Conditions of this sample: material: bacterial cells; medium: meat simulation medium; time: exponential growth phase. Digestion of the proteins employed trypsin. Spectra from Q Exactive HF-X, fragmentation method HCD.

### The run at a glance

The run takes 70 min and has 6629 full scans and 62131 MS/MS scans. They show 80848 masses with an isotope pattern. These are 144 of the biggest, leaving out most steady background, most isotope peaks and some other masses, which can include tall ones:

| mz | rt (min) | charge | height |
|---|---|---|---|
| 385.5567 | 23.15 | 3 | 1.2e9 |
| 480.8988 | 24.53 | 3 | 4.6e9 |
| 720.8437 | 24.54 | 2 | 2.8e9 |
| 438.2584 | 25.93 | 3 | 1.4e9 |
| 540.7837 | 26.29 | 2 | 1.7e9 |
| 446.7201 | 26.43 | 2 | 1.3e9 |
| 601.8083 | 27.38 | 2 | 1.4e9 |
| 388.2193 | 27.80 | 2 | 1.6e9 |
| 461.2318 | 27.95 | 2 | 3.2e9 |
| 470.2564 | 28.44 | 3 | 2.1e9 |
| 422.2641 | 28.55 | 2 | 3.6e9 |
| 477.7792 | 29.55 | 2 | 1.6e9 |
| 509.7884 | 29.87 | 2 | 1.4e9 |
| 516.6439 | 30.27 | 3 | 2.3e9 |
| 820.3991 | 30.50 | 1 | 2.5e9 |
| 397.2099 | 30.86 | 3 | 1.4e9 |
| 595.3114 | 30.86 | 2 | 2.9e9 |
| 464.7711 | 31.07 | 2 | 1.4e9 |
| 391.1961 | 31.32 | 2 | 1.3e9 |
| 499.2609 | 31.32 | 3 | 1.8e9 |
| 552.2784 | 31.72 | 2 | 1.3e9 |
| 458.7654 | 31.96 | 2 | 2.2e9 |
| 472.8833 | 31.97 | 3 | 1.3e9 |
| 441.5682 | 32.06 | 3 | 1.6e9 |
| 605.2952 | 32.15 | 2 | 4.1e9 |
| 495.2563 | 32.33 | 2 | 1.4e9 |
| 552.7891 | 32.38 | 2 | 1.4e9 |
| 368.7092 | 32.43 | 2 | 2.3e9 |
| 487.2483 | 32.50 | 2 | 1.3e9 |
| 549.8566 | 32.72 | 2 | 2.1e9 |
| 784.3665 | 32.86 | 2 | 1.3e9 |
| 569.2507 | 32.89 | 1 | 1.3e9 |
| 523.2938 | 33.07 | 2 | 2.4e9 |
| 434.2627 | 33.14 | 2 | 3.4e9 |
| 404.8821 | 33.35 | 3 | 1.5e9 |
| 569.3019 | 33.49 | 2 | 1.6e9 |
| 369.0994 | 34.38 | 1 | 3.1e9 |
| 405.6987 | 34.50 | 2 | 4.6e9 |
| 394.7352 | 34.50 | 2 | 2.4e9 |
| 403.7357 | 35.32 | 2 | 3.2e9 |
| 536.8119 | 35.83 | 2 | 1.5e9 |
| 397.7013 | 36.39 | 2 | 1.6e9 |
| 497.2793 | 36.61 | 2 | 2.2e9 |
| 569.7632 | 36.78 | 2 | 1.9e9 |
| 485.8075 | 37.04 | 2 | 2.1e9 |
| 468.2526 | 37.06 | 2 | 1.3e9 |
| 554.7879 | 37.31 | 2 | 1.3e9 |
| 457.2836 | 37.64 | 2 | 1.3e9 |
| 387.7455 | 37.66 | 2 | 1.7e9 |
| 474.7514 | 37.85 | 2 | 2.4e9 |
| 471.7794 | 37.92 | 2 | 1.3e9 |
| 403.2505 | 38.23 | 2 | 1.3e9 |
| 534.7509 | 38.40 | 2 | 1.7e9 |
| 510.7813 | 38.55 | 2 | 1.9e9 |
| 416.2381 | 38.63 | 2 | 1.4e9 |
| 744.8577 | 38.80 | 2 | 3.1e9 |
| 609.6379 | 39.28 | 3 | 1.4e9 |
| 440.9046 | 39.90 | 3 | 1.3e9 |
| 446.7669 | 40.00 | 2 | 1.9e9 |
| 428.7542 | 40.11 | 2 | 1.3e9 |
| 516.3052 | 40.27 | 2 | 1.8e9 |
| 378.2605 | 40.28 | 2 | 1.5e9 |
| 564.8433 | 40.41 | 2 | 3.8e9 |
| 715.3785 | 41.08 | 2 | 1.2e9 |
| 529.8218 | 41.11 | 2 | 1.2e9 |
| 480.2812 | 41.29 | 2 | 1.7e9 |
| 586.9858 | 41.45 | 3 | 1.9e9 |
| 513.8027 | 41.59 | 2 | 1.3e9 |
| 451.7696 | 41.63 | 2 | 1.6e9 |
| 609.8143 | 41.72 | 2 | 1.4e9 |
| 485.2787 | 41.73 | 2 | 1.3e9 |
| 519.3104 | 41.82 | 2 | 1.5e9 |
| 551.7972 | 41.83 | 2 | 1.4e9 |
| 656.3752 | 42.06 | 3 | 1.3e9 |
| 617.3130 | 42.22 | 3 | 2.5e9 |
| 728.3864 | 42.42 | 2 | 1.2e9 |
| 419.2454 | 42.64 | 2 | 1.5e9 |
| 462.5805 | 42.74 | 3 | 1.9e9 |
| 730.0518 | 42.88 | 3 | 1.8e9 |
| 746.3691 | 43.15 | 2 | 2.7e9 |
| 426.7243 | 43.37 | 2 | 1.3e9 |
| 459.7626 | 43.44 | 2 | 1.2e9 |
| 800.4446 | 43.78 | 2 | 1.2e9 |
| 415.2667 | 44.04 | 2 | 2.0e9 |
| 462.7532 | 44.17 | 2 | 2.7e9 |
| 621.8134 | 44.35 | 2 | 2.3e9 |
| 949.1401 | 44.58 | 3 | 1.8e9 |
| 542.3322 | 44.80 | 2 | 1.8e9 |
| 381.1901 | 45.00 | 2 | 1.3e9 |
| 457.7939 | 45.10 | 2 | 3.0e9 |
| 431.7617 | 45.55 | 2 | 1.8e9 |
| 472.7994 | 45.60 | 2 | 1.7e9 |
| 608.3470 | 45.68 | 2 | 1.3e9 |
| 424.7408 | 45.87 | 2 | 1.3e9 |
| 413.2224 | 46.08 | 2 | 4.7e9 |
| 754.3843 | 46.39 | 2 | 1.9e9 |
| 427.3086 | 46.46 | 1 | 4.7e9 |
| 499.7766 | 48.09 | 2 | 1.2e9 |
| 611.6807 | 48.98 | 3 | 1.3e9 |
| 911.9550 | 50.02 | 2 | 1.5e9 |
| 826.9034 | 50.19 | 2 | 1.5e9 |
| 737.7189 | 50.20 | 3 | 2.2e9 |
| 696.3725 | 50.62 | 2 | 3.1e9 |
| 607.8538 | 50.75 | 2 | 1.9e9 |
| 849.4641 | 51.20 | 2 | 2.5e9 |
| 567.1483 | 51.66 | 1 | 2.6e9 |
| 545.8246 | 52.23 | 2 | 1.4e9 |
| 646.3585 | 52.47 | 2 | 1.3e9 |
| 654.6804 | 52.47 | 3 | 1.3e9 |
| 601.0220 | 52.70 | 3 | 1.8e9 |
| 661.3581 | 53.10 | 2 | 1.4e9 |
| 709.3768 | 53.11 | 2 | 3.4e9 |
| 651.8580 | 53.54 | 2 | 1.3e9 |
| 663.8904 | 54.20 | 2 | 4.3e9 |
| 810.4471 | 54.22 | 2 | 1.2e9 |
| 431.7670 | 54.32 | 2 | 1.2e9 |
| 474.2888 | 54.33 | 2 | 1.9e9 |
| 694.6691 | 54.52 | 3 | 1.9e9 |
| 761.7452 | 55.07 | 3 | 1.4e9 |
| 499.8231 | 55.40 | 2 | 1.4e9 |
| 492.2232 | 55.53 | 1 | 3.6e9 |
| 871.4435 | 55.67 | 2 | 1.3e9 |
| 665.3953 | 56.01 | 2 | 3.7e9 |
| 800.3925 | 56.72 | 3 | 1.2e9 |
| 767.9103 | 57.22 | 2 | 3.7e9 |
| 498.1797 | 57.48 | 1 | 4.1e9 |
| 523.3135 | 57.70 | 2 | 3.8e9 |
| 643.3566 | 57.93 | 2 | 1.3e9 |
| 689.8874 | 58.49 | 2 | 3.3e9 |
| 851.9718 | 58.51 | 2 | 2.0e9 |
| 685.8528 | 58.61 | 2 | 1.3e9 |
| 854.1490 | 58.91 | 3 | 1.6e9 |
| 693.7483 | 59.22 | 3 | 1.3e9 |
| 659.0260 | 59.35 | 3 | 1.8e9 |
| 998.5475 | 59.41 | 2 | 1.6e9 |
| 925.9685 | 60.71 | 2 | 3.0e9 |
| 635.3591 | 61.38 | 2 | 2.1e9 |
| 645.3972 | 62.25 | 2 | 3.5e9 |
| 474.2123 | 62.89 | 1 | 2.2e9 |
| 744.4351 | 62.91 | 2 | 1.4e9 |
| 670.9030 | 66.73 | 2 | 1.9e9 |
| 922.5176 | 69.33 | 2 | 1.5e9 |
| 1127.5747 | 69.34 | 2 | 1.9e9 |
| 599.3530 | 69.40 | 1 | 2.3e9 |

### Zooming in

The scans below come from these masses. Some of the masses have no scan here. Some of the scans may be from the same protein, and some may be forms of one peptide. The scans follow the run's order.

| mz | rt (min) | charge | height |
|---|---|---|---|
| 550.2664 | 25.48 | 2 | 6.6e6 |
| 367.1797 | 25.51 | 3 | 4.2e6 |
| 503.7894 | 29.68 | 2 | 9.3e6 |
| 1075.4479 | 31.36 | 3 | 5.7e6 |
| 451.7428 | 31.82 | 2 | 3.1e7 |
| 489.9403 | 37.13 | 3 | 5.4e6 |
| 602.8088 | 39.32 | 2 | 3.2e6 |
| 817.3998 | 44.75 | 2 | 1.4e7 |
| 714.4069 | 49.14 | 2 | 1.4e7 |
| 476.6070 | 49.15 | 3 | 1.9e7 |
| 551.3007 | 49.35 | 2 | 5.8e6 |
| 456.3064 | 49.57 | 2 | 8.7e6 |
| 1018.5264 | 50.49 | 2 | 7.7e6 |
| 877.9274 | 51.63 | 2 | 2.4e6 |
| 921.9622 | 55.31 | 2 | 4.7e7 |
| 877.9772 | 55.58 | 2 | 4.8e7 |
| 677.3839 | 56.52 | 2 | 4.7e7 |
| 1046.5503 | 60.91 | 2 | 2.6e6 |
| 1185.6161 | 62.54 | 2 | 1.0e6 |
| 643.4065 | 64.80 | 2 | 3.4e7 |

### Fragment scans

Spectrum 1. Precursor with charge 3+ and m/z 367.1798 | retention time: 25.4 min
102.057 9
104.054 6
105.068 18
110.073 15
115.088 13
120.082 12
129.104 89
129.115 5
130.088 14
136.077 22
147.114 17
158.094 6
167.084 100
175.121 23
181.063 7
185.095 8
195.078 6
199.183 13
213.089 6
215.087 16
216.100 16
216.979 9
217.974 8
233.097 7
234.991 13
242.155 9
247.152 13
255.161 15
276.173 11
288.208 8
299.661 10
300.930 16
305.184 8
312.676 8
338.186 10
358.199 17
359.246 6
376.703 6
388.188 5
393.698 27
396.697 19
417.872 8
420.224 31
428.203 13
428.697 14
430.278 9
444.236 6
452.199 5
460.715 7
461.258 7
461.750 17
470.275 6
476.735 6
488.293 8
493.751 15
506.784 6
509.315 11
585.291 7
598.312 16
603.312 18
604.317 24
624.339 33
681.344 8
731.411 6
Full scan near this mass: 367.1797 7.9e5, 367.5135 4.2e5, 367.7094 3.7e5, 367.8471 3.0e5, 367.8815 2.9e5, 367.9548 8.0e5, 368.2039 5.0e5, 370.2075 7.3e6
Annotation:
147.11	y1
509.32	y4
255.16	y4++
624.34	y5
312.68	y5++
376.70	y6++
420.22	y7++
129.10	y1-H2O
130.09	y1-NH3
476.74	y8-H2O++
102.06	a1
233.10	a2
104.05	Imm-M
120.08	Imm-F
ID: EMSQDSFKK
Assignment confidence: very high
Other candidates: none
Source protein: DUF3887 domain-containing protein (RAK27_10010, A0AAW9JQP0)

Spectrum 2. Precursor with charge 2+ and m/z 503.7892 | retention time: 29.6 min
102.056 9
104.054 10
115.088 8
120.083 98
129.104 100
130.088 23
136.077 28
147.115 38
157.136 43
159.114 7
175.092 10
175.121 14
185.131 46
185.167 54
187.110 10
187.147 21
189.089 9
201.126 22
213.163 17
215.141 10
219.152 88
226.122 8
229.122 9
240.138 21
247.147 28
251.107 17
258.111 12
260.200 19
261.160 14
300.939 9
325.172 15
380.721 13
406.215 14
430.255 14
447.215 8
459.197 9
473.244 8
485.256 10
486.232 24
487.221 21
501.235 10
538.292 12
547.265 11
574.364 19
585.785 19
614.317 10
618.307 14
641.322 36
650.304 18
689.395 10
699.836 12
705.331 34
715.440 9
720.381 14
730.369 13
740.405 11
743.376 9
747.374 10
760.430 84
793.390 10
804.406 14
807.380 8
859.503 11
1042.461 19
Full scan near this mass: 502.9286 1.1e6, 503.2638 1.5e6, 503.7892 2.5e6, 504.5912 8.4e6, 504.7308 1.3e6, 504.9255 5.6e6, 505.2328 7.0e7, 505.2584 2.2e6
Annotation:
147.12	y1
260.20	y2
574.36	y5
689.40	y6
760.43	y7
380.72	y7++
859.50	y8
430.26	y8++
247.15	b2
747.37	b7
129.10	y1-H2O
130.09	y1-NH3
219.15	a2
102.06	Imm-E
120.08	Imm-F
ID: FVADKGELK
Assignment confidence: very high
Other candidates: none
Source protein: DUF3887 domain-containing protein (RAK27_10010, A0AAW9JQP0)

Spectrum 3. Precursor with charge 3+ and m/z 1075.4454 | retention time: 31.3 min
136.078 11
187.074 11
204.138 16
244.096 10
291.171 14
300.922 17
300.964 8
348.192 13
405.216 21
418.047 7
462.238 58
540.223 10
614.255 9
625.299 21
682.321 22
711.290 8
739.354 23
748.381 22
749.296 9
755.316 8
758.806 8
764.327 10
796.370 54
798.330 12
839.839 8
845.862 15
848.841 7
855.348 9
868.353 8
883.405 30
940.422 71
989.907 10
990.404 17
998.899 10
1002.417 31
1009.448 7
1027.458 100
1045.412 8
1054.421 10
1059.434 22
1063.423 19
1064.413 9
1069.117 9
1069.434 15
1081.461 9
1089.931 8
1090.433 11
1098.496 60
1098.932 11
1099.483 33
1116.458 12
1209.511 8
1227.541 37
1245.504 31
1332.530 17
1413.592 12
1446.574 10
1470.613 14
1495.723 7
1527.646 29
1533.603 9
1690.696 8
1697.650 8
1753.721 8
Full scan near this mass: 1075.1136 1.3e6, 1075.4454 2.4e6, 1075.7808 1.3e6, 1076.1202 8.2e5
Annotation: none
ID: none found

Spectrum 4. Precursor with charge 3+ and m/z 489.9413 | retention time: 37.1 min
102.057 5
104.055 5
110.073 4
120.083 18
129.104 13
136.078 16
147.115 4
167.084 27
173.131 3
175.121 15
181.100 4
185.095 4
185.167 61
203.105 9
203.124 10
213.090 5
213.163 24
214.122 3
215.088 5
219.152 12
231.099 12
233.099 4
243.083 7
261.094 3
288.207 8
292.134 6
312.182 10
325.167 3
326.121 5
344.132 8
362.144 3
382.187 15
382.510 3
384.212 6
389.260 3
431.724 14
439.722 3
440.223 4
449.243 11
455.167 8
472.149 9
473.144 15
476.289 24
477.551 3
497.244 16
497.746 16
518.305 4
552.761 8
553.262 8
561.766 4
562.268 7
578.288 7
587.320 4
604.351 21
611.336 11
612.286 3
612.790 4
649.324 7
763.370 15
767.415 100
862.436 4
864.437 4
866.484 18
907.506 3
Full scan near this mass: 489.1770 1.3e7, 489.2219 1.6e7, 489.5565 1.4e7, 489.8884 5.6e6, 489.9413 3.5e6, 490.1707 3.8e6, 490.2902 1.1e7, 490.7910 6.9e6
Annotation:
147.12	y1
907.51	y8
518.31	y9++
611.34	y11++
219.15	a2
120.08	Imm-F
ID: FVADKGELKEFGK
Assignment confidence: high
Other candidates: none
Source protein: DUF3887 domain-containing protein (RAK27_10010, A0AAW9JQP0)

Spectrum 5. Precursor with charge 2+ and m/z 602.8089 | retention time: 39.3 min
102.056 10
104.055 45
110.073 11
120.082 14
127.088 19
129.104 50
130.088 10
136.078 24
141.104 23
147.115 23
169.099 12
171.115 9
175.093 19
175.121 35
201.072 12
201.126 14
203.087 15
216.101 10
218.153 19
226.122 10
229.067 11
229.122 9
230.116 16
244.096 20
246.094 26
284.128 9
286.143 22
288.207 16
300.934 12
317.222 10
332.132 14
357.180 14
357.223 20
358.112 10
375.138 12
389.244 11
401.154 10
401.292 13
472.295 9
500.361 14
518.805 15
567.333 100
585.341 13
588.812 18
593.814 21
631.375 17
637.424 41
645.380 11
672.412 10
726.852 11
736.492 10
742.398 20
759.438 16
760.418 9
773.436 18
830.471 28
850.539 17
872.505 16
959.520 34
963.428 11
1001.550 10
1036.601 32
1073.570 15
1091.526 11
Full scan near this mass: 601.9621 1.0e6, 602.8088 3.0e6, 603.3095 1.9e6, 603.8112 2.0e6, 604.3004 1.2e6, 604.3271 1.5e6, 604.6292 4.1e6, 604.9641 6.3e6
Annotation:
147.12	y1
389.24	y3
631.38	y5
759.44	y6
830.47	y7
959.52	y8
1073.57	y9
246.09	b2
375.14	b3
129.10	y1-H2O
130.09	y1-NH3
229.07	b2-NH3
358.11	b3-NH3
102.06	Imm-E
104.06	Imm-M
ID: MNEAQLEIEK
Assignment confidence: very high
Other candidates: none
Source protein: Magnesium transporter MgtE (mgtE, A0AAW9K256)

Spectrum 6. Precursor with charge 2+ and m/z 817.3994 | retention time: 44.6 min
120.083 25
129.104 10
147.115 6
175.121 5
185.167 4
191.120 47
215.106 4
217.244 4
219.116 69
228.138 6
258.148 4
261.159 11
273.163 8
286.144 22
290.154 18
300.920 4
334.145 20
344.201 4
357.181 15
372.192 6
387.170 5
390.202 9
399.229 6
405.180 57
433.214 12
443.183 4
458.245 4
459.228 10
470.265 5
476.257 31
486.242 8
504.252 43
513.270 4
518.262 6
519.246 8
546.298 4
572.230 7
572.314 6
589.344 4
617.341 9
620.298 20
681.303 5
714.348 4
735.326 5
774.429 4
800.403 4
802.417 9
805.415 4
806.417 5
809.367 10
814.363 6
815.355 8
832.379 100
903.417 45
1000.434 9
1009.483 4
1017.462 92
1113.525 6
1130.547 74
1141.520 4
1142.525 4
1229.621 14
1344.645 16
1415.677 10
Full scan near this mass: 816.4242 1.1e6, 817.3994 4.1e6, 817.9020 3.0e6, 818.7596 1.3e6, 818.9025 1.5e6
Annotation:
147.12	y1
261.16	y2
390.20	y3
519.25	y4
620.30	y5
735.33	y6
832.38	y7
903.42	y8
1017.46	y9
1130.55	y10
1229.62	y11
1344.65	y12
1415.68	y13
219.12	b2
290.15	b3
405.18	b4
504.25	b5
617.34	b6
802.42	b8
129.10	y1-H2O
372.19	y3-H2O
814.36	y7-H2O
815.36	y7-NH3
1000.43	y9-NH3
1113.53	y10-NH3
387.17	b4-H2O
486.24	b5-H2O
714.35	b7-NH3
191.12	a2
476.26	a5
589.34	a6
774.43	a8
215.11	internal DV
228.14	internal IN
286.14	internal ADV
334.15	internal FAD
399.23	internal ADVI
433.21	internal FADV
443.18	internal PDTE
572.23	internal PDTEE
120.08	Imm-F
ID: AFADVINAPDTEENK
Assignment confidence: very high
Other candidates: none
Source protein: Gfo/Idh/MocA family oxidoreductase (RAK27_08330, A0AAW9K5K4)

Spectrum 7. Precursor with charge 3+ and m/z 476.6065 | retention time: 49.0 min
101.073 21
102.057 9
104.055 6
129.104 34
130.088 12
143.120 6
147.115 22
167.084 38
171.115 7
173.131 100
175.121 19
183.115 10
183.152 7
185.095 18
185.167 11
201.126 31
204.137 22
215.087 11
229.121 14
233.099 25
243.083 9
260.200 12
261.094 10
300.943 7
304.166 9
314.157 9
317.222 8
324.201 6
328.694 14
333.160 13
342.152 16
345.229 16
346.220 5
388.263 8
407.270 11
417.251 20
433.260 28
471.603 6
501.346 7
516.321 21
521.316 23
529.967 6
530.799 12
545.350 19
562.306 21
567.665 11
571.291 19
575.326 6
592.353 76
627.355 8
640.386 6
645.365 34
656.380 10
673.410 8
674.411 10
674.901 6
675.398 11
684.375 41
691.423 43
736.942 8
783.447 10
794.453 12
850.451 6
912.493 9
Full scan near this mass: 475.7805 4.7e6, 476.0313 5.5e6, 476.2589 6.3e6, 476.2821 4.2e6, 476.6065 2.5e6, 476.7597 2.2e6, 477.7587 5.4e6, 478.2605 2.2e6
Annotation:
175.12	y1
304.17	y2
417.25	y3
516.32	y4
645.37	y5
171.12	b2
571.29	b5
684.38	b6
783.45	b7
912.49	b8
627.36	y5-H2O
143.12	a2
656.38	a6
102.06	Imm-E
ID: AVRDELVEVIER
Assignment confidence: very high
Other candidates: none
Source protein: Fe-S cluster assembly protein SufD (sufD, A0AAW9JWN3)
Probable second peptide in the scan: EMVANFLK (2+), giving y1 147.12, y2 260.20, b2 261.09, y3 407.27, y4 521.32, y5 592.35, y6 691.42

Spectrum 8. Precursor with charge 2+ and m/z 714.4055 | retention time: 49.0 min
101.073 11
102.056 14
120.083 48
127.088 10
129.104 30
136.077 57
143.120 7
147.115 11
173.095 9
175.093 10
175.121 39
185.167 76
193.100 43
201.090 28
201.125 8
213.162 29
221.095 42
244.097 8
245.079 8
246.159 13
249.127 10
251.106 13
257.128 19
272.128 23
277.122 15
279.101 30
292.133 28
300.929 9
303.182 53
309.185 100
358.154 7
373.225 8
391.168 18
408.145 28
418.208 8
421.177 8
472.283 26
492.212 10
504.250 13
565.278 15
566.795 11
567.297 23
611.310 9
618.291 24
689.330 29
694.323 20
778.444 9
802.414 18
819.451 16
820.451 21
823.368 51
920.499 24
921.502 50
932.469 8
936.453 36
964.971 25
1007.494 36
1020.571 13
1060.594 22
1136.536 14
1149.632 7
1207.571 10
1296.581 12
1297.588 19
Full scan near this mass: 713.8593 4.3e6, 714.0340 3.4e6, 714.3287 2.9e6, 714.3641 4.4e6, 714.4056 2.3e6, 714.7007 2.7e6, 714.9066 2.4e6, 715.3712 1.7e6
Annotation:
175.12	y1
143.12	a2
102.06	Imm-E
ID: AVRDELVEVIER
Assignment confidence: low
Other candidates: none
Source protein: Fe-S cluster assembly protein SufD (sufD, A0AAW9JWN3), if the peptide is right

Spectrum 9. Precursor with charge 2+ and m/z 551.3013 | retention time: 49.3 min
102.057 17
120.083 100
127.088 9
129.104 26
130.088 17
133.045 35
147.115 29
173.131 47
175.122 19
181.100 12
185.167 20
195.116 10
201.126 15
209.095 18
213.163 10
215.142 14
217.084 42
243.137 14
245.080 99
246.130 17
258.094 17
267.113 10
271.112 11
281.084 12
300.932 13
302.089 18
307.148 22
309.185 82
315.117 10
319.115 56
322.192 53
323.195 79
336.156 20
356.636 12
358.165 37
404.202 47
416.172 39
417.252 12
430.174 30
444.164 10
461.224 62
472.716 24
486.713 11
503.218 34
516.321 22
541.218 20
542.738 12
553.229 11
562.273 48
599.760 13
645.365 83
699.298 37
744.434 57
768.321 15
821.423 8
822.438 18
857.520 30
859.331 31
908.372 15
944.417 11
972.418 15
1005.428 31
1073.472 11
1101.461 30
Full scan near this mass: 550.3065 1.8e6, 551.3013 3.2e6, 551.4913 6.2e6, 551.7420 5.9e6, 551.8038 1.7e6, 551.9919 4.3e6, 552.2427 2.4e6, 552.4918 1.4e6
Against scan 7, the neutral mass is about 326.21 Da lighter. Recurring here: that scan's y1, y3, y4 and y5. Moved by the same mass: that scan's b5 to 245.08 (b2 here), b6 to 358.17 (b3 here).
Annotation:
175.12	y1
417.25	y3
516.32	y4
645.37	y5
744.43	y6
857.52	y7
245.08	b2
358.17	b3
217.08	a2
102.06	Imm-E
ID: DELVEVIER
Assignment confidence: very high
Other candidates: none
Source protein: Fe-S cluster assembly protein SufD (sufD, A0AAW9JWN3)

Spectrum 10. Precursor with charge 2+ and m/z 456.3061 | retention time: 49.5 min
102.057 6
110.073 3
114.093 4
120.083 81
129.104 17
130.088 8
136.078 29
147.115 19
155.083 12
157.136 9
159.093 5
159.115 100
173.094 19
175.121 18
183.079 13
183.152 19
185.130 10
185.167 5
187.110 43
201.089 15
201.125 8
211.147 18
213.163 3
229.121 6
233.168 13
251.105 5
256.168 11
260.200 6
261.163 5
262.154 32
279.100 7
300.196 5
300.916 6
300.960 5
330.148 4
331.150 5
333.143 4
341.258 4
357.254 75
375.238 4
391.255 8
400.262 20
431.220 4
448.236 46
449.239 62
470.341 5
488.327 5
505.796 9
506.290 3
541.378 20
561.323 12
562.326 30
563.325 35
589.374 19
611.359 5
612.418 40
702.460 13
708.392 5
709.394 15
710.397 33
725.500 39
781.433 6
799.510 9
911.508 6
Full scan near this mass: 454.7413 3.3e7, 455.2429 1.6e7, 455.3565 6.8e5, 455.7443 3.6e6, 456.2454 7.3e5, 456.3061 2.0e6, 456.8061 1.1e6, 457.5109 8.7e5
Annotation:
147.12	y1
260.20	y2
357.25	y3
470.34	y4
541.38	y5
612.42	y6
725.50	y7
187.11	b2
300.20	b3
129.10	y1-H2O
130.09	y1-NH3
159.12	a2
256.17	internal IAA
ID: SVIAAIPIK
Assignment confidence: very high
Other candidates: none
Source protein: Fe-S cluster assembly protein SufD (sufD, A0AAW9JWN3)

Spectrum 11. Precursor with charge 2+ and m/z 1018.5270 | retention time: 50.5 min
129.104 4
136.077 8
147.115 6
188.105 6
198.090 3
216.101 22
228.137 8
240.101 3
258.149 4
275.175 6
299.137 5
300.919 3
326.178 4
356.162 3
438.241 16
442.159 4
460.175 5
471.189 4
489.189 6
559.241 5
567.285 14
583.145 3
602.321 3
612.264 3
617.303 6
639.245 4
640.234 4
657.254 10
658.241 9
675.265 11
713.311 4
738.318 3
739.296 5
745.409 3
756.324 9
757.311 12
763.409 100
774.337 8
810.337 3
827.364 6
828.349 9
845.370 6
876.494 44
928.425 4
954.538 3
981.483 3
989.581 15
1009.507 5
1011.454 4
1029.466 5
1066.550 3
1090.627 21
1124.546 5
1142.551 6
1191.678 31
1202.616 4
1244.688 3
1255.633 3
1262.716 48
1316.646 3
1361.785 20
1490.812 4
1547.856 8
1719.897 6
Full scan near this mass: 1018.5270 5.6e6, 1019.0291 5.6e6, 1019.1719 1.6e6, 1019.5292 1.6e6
Annotation:
147.12	y1
275.18	y2
438.24	y3
567.29	y4
763.41	y6
876.49	y7
989.58	y8
1090.63	y9
1191.68	y10
1262.72	y11
1361.79	y12
1547.86	y14
1719.90	y16
216.10	b2
675.27	b7
774.34	b8
845.37	b9
129.10	y1-H2O
258.15	y2-NH3
198.09	b2-H2O
299.14	b3-H2O
356.16	b4-H2O
471.19	b5-H2O
657.25	b7-H2O
658.24	b7-NH3
756.32	b8-H2O
757.31	b8-NH3
827.36	b9-H2O
828.35	b9-NH3
1029.47	b11-H2O
1142.55	b12-H2O
1255.63	b13-H2O
188.11	a2
326.18	internal PVE
617.30	internal PVEYQ
136.08	Imm-Y
ID: NTTGDGEVATTILPVEYQK
Assignment confidence: very high
Other candidates: none
Source protein: DUF3887 domain-containing protein (RAK27_10010, A0AAW9JQP0)

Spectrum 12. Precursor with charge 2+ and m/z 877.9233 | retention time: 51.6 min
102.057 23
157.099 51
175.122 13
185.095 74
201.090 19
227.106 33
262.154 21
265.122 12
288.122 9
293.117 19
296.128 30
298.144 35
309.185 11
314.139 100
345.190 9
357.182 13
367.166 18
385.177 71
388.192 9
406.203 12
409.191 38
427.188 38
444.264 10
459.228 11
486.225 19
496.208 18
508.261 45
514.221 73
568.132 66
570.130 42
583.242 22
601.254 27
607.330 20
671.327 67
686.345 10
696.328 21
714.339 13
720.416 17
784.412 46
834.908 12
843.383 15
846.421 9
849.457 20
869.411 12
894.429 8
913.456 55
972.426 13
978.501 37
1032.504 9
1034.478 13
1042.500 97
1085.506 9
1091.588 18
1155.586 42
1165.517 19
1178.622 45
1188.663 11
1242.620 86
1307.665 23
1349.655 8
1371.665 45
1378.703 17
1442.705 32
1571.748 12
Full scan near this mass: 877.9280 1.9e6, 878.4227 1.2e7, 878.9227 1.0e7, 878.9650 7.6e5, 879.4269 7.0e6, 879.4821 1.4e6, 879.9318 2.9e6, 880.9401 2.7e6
Annotation:
1034.48	y9
1165.52	y10
293.12	b2
406.20	b3
388.19	b3-H2O
459.23	b4-H2O
102.06	a1
265.12	a2
869.41	parent-NH3++
ID: EYLALMDEESANEIK
Assignment confidence: high
Other candidates: none
Source protein: Magnesium transporter MgtE (mgtE, A0AAW9K256)

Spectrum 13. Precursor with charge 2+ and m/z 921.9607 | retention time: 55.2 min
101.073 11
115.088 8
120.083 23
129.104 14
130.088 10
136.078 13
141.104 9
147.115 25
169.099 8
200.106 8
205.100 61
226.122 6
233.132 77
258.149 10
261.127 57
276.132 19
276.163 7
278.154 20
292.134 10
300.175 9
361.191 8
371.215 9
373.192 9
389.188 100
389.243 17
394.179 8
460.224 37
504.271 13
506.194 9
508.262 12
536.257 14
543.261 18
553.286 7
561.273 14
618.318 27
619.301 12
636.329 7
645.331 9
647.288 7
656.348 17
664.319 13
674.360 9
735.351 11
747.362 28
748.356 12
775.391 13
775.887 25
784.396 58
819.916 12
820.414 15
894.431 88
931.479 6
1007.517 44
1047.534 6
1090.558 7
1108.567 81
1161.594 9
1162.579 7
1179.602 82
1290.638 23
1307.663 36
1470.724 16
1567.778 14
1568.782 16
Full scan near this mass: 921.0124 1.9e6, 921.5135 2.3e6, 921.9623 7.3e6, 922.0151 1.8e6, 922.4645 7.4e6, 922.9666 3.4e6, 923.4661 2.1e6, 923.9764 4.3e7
Annotation:
147.12	y1
276.16	y2
389.24	y3
504.27	y4
618.32	y5
747.36	y6
894.43	y7
1007.52	y8
1108.57	y9
1179.60	y10
1307.66	y11
1470.72	y12
1567.78	y13
784.40	y13++
819.92	y14++
205.10	b2
373.19	b4
536.26	b5
664.32	b6
735.35	b7
129.10	y1-H2O
130.09	y1-NH3
258.15	y2-H2O
1090.56	y9-H2O
1161.59	y10-H2O
1162.58	y10-NH3
1290.64	y11-NH3
645.33	y11-H2O++
775.39	y13-H2O++
775.89	y13-NH3++
647.29	b6-NH3
931.48	b9-H2O
508.26	a5
141.10	internal AP-CO
169.10	internal AP
200.11	internal QA
226.12	internal GAP
233.13	internal PY-CO
261.13	internal PY
292.13	internal YQ
389.19	internal PYQ
460.22	internal APYQ
506.19	internal FEND
561.27	internal PYQAT
674.36	internal PYQATI
101.07	Imm-Q
120.08	Imm-F
136.08	Imm-Y
820.41	y14++ M+1
1568.78	y13 M+1
ID: FGAPYQATIFENDLEK
Assignment confidence: very high
Other candidates: none
Source protein: Gfo/Idh/MocA family oxidoreductase (RAK27_08330, A0AAW9K5K4)

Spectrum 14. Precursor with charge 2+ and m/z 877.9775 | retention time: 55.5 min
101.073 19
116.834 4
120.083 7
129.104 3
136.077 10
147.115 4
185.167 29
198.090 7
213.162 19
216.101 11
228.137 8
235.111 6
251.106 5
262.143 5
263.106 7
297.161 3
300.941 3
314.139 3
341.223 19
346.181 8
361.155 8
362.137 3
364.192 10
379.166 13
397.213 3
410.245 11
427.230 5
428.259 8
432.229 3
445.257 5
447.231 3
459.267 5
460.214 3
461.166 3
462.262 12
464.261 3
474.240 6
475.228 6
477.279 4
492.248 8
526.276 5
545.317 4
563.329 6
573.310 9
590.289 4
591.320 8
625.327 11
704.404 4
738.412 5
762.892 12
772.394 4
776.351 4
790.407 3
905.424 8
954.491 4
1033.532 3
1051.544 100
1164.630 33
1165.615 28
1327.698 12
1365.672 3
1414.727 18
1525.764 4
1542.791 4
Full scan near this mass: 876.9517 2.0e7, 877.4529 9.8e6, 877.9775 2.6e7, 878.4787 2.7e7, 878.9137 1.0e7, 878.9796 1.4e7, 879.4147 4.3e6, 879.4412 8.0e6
Annotation:
147.12	y1
262.14	y2
462.26	y4
625.33	y5
738.41	y6
954.49	y8
1051.54	y9
526.28	y9++
1164.63	y10
1327.70	y11
1414.73	y12
1542.79	y13
213.16	b2
341.22	b3
428.26	b4
591.32	b5
704.40	b6
129.10	y1-H2O
1033.53	y9-H2O
1525.76	y13-NH3
762.89	y13-H2O++
410.25	b4-H2O
573.31	b5-H2O
185.17	a2
563.33	a5
198.09	internal QS-H2O
216.10	internal QS
228.14	internal VQ
251.11	internal SY
314.14	internal PSE
346.18	internal SYL-H2O
361.16	internal QSY-H2O
364.19	internal SYL
379.17	internal QSY
477.28	internal IYSL
492.25	internal QSYL
590.29	internal PSEIY
101.07	Imm-Q
136.08	Imm-Y
ID: IVQSYLPSEIYSLDK
Assignment confidence: very high
Other candidates: none
Source protein: Gfo/Idh/MocA family oxidoreductase (RAK27_08330, A0AAW9K5K4)

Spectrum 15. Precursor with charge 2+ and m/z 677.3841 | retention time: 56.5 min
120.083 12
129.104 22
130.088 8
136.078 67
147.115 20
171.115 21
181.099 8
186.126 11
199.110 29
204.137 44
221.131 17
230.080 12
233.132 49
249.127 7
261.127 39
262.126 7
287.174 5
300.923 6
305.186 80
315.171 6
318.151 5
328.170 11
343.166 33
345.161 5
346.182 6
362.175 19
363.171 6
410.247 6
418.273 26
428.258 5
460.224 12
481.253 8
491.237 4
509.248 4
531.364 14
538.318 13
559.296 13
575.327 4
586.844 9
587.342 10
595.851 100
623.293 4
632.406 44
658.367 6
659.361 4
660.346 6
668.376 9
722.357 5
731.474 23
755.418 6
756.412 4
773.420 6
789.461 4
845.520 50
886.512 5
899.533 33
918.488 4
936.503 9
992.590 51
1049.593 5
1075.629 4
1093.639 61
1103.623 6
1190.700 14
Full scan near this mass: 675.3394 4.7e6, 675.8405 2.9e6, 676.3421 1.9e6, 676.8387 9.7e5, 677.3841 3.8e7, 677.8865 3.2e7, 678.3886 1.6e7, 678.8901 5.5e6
Annotation:
147.12	y1
204.14	y2
305.19	y3
418.27	y4
632.41	y6
731.47	y7
845.52	y8
992.59	y9
1093.64	y10
1190.70	y11
595.85	y11++
261.13	b2
362.18	b3
509.25	b4
623.29	b5
722.36	b6
936.50	b8
129.10	y1-H2O
130.09	y1-NH3
186.13	y2-H2O
287.17	y3-H2O
1075.63	y10-H2O
538.32	y10-H2O++
586.84	y11-H2O++
587.34	y11-NH3++
491.24	b4-H2O
918.49	b8-H2O
233.13	a2
481.25	a4
668.38	parent-H2O++
171.12	internal PT-CO
181.10	internal PT-H2O
199.11	internal PT
221.13	internal TF-CO
249.13	internal TF
315.17	internal NVT
328.17	internal PTF-H2O
345.16	internal TFN-H2O
346.18	internal PTF
363.17	internal TFN
428.26	internal NVTL
460.22	internal PTFN
559.30	internal PTFNV
660.35	internal PTFNVT
120.08	Imm-F
136.08	Imm-Y
ID: YPTFNVTLITGK
Assignment confidence: very high
Other candidates: none
Source protein: Gfo/Idh/MocA family oxidoreductase (RAK27_08330, A0AAW9K5K4)

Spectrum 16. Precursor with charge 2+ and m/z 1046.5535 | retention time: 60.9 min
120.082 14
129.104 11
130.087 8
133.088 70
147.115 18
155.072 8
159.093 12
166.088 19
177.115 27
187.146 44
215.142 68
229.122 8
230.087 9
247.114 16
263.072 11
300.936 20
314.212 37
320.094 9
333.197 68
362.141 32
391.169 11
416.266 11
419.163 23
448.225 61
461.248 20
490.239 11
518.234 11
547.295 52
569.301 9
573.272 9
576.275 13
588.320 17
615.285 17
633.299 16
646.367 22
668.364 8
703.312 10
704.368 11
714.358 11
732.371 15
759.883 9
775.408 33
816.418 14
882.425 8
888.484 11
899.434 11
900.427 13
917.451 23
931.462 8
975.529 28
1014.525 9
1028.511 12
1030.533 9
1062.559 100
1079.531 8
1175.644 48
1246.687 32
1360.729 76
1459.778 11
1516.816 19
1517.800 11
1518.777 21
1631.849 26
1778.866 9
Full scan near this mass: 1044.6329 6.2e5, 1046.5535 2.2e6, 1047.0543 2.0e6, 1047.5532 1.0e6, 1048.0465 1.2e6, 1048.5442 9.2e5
Annotation:
147.12	y1
333.20	y2
448.23	y3
547.30	y4
646.37	y5
775.41	y6
888.48	y7
975.53	y8
1062.56	y9
1175.64	y10
588.32	y10++
1246.69	y11
1360.73	y12
1459.78	y13
1516.82	y14
1631.85	y15
816.42	y15++
1778.87	y16
215.14	b2
314.21	b3
461.25	b4
576.28	b5
633.30	b6
732.37	b7
917.45	b9
1030.53	b10
129.10	y1-H2O
130.09	y1-NH3
569.30	b6-CH4SO
615.29	b6-H2O
714.36	b7-H2O
899.43	b9-H2O
900.43	b9-NH3
187.15	a2
229.12	internal EV
247.11	internal VM[+15.9949]
263.07	internal M[+15.9949]D
320.09	internal M[+15.9949]DG
362.14	internal VM[+15.9949]D
419.16	internal VM[+15.9949]DG
159.09	Imm-W
ID: TIVM[+15.9949]DGVNAISSIEVVDWK
Assignment confidence: very high
Other candidates: none
Source protein: Gfo/Idh/MocA family oxidoreductase (RAK27_08330, A0AAW9K5K4)

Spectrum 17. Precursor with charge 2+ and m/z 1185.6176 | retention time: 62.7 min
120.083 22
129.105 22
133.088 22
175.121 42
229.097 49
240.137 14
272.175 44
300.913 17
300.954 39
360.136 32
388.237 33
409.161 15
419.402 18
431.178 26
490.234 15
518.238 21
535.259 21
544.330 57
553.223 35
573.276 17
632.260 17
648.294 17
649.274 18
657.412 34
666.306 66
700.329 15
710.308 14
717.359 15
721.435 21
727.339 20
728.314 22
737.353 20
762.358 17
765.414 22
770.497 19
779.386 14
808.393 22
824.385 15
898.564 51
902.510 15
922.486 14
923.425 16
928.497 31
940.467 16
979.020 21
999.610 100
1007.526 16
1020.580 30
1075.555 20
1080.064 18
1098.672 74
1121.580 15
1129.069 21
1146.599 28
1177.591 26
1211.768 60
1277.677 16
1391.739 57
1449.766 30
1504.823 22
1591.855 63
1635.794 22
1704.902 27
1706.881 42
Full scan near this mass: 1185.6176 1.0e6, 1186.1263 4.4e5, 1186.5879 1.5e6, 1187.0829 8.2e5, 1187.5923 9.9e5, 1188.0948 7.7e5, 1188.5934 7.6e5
Annotation:
721.44	y6
1020.58	y9
1391.74	y12
1504.82	y13
1591.86	y14
535.26	b5
666.31	b6
779.39	b7
129.11	y1-H2O
240.14	b3-H2O
648.29	b6-H2O
649.27	b6-NH3
762.36	b7-NH3
120.08	Imm-F
ID: GSLNYMISINEQGELTNFLVK
Assignment confidence: high
Other candidates: none
Source protein: DUF3887 domain-containing protein (RAK27_10010, A0AAW9JQP0)

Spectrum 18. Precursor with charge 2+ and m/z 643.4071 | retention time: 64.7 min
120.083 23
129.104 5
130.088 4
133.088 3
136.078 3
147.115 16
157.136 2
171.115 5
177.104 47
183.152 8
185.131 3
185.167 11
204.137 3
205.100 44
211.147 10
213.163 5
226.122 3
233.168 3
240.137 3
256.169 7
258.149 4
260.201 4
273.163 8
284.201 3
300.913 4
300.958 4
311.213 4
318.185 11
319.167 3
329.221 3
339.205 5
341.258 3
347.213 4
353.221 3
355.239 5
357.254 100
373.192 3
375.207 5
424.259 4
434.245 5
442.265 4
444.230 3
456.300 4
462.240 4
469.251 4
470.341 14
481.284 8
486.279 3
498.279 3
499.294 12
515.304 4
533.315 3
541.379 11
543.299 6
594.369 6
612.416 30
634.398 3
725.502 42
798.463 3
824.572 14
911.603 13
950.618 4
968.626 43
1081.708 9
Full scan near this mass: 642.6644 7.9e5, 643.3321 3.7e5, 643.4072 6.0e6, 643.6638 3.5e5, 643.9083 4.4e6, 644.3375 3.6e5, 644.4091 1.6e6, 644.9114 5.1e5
Compared with scan 10, the neutral mass is about 374.20 Da heavier. Recurring here: that scan's y1, y2, y3, y4, y5, y6 and y7.
Annotation:
147.12	y1
260.20	y2
357.25	y3
470.34	y4
541.38	y5
612.42	y6
725.50	y7
824.57	y8
911.60	y9
968.63	y10
1081.71	y11
205.10	b2
318.19	b3
375.21	b4
462.24	b5
129.10	y1-H2O
130.09	y1-NH3
950.62	y10-H2O
444.23	b5-H2O
543.30	b6-H2O
798.46	b9-H2O
177.10	a2
347.21	a4
434.25	a5
634.40	parent-H2O++
157.14	internal IA-CO
171.12	internal LG
183.15	internal IP-CO
185.13	internal IA
185.17	internal VI-CO
211.15	internal IP
213.16	internal VI
240.14	internal LGS-H2O
256.17	internal IAA
258.15	internal LGS
284.20	internal VIA
353.22	internal AAIP
355.24	internal VIAA
120.08	Imm-F
ID: GFLGSVIAAIPIK
Assignment confidence: very high
Other candidates: none
Source protein: Fe-S cluster assembly protein SufD (sufD, A0AAW9JWN3)

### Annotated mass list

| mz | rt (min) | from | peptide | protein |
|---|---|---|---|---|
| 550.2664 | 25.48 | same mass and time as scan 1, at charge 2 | EMSQDSFKK | DUF3887 domain-containing protein (A0AAW9JQP0) |
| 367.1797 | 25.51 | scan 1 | EMSQDSFKK | DUF3887 domain-containing protein (A0AAW9JQP0) |
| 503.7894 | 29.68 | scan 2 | FVADKGELK | DUF3887 domain-containing protein (A0AAW9JQP0) |
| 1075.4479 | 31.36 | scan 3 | no label | - |
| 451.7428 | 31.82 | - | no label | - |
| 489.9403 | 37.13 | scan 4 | FVADKGELKEFGK | DUF3887 domain-containing protein (A0AAW9JQP0) |
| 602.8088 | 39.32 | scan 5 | MNEAQLEIEK | mgtE |
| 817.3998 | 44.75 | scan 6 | AFADVINAPDTEENK | Gfo/Idh/MocA family oxidoreductase (A0AAW9K5K4) |
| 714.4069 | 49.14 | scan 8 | AVRDELVEVIER (uncertain) | sufD, if the peptide is right |
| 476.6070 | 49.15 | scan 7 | AVRDELVEVIER | sufD |
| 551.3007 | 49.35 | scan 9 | DELVEVIER | sufD |
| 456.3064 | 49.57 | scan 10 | SVIAAIPIK | sufD |
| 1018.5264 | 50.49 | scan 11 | NTTGDGEVATTILPVEYQK | DUF3887 domain-containing protein (A0AAW9JQP0) |
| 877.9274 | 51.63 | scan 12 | EYLALMDEESANEIK | mgtE |
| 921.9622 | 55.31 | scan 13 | FGAPYQATIFENDLEK | Gfo/Idh/MocA family oxidoreductase (A0AAW9K5K4) |
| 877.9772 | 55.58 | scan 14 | IVQSYLPSEIYSLDK | Gfo/Idh/MocA family oxidoreductase (A0AAW9K5K4) |
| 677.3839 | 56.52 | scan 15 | YPTFNVTLITGK | Gfo/Idh/MocA family oxidoreductase (A0AAW9K5K4) |
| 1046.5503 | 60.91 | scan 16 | TIVM[+15.9949]DGVNAISSIEVVDWK | Gfo/Idh/MocA family oxidoreductase (A0AAW9K5K4) |
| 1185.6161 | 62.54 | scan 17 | GSLNYMISINEQGELTNFLVK | DUF3887 domain-containing protein (A0AAW9JQP0) |
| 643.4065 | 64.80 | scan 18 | GFLGSVIAAIPIK | sufD |

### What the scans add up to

- Scans 1, 2, 4, 11 and 17: 5 peptides of DUF3887 domain-containing protein (RAK27_10010, A0AAW9JQP0). These scans cover residues 69-77, 82-94 and 102-141 of its 141 residues.
- Scans 5 and 12: 2 peptides of Magnesium transporter MgtE (mgtE, A0AAW9K256). These scans cover residues 1-10 and 115-129 of its 457 residues.
- Scans 6, 13, 14, 15 and 16: 5 peptides of Gfo/Idh/MocA family oxidoreductase (RAK27_08330, A0AAW9K5K4). These scans cover residues 42-57, 219-264 and 286-300 of its 334 residues.
- Scans 7, 9, 10 and 18: 4 peptides of Fe-S cluster assembly protein SufD (sufD, A0AAW9JWN3). These scans cover residues 400-424 of its 428 residues. Scan 8 may belong here too.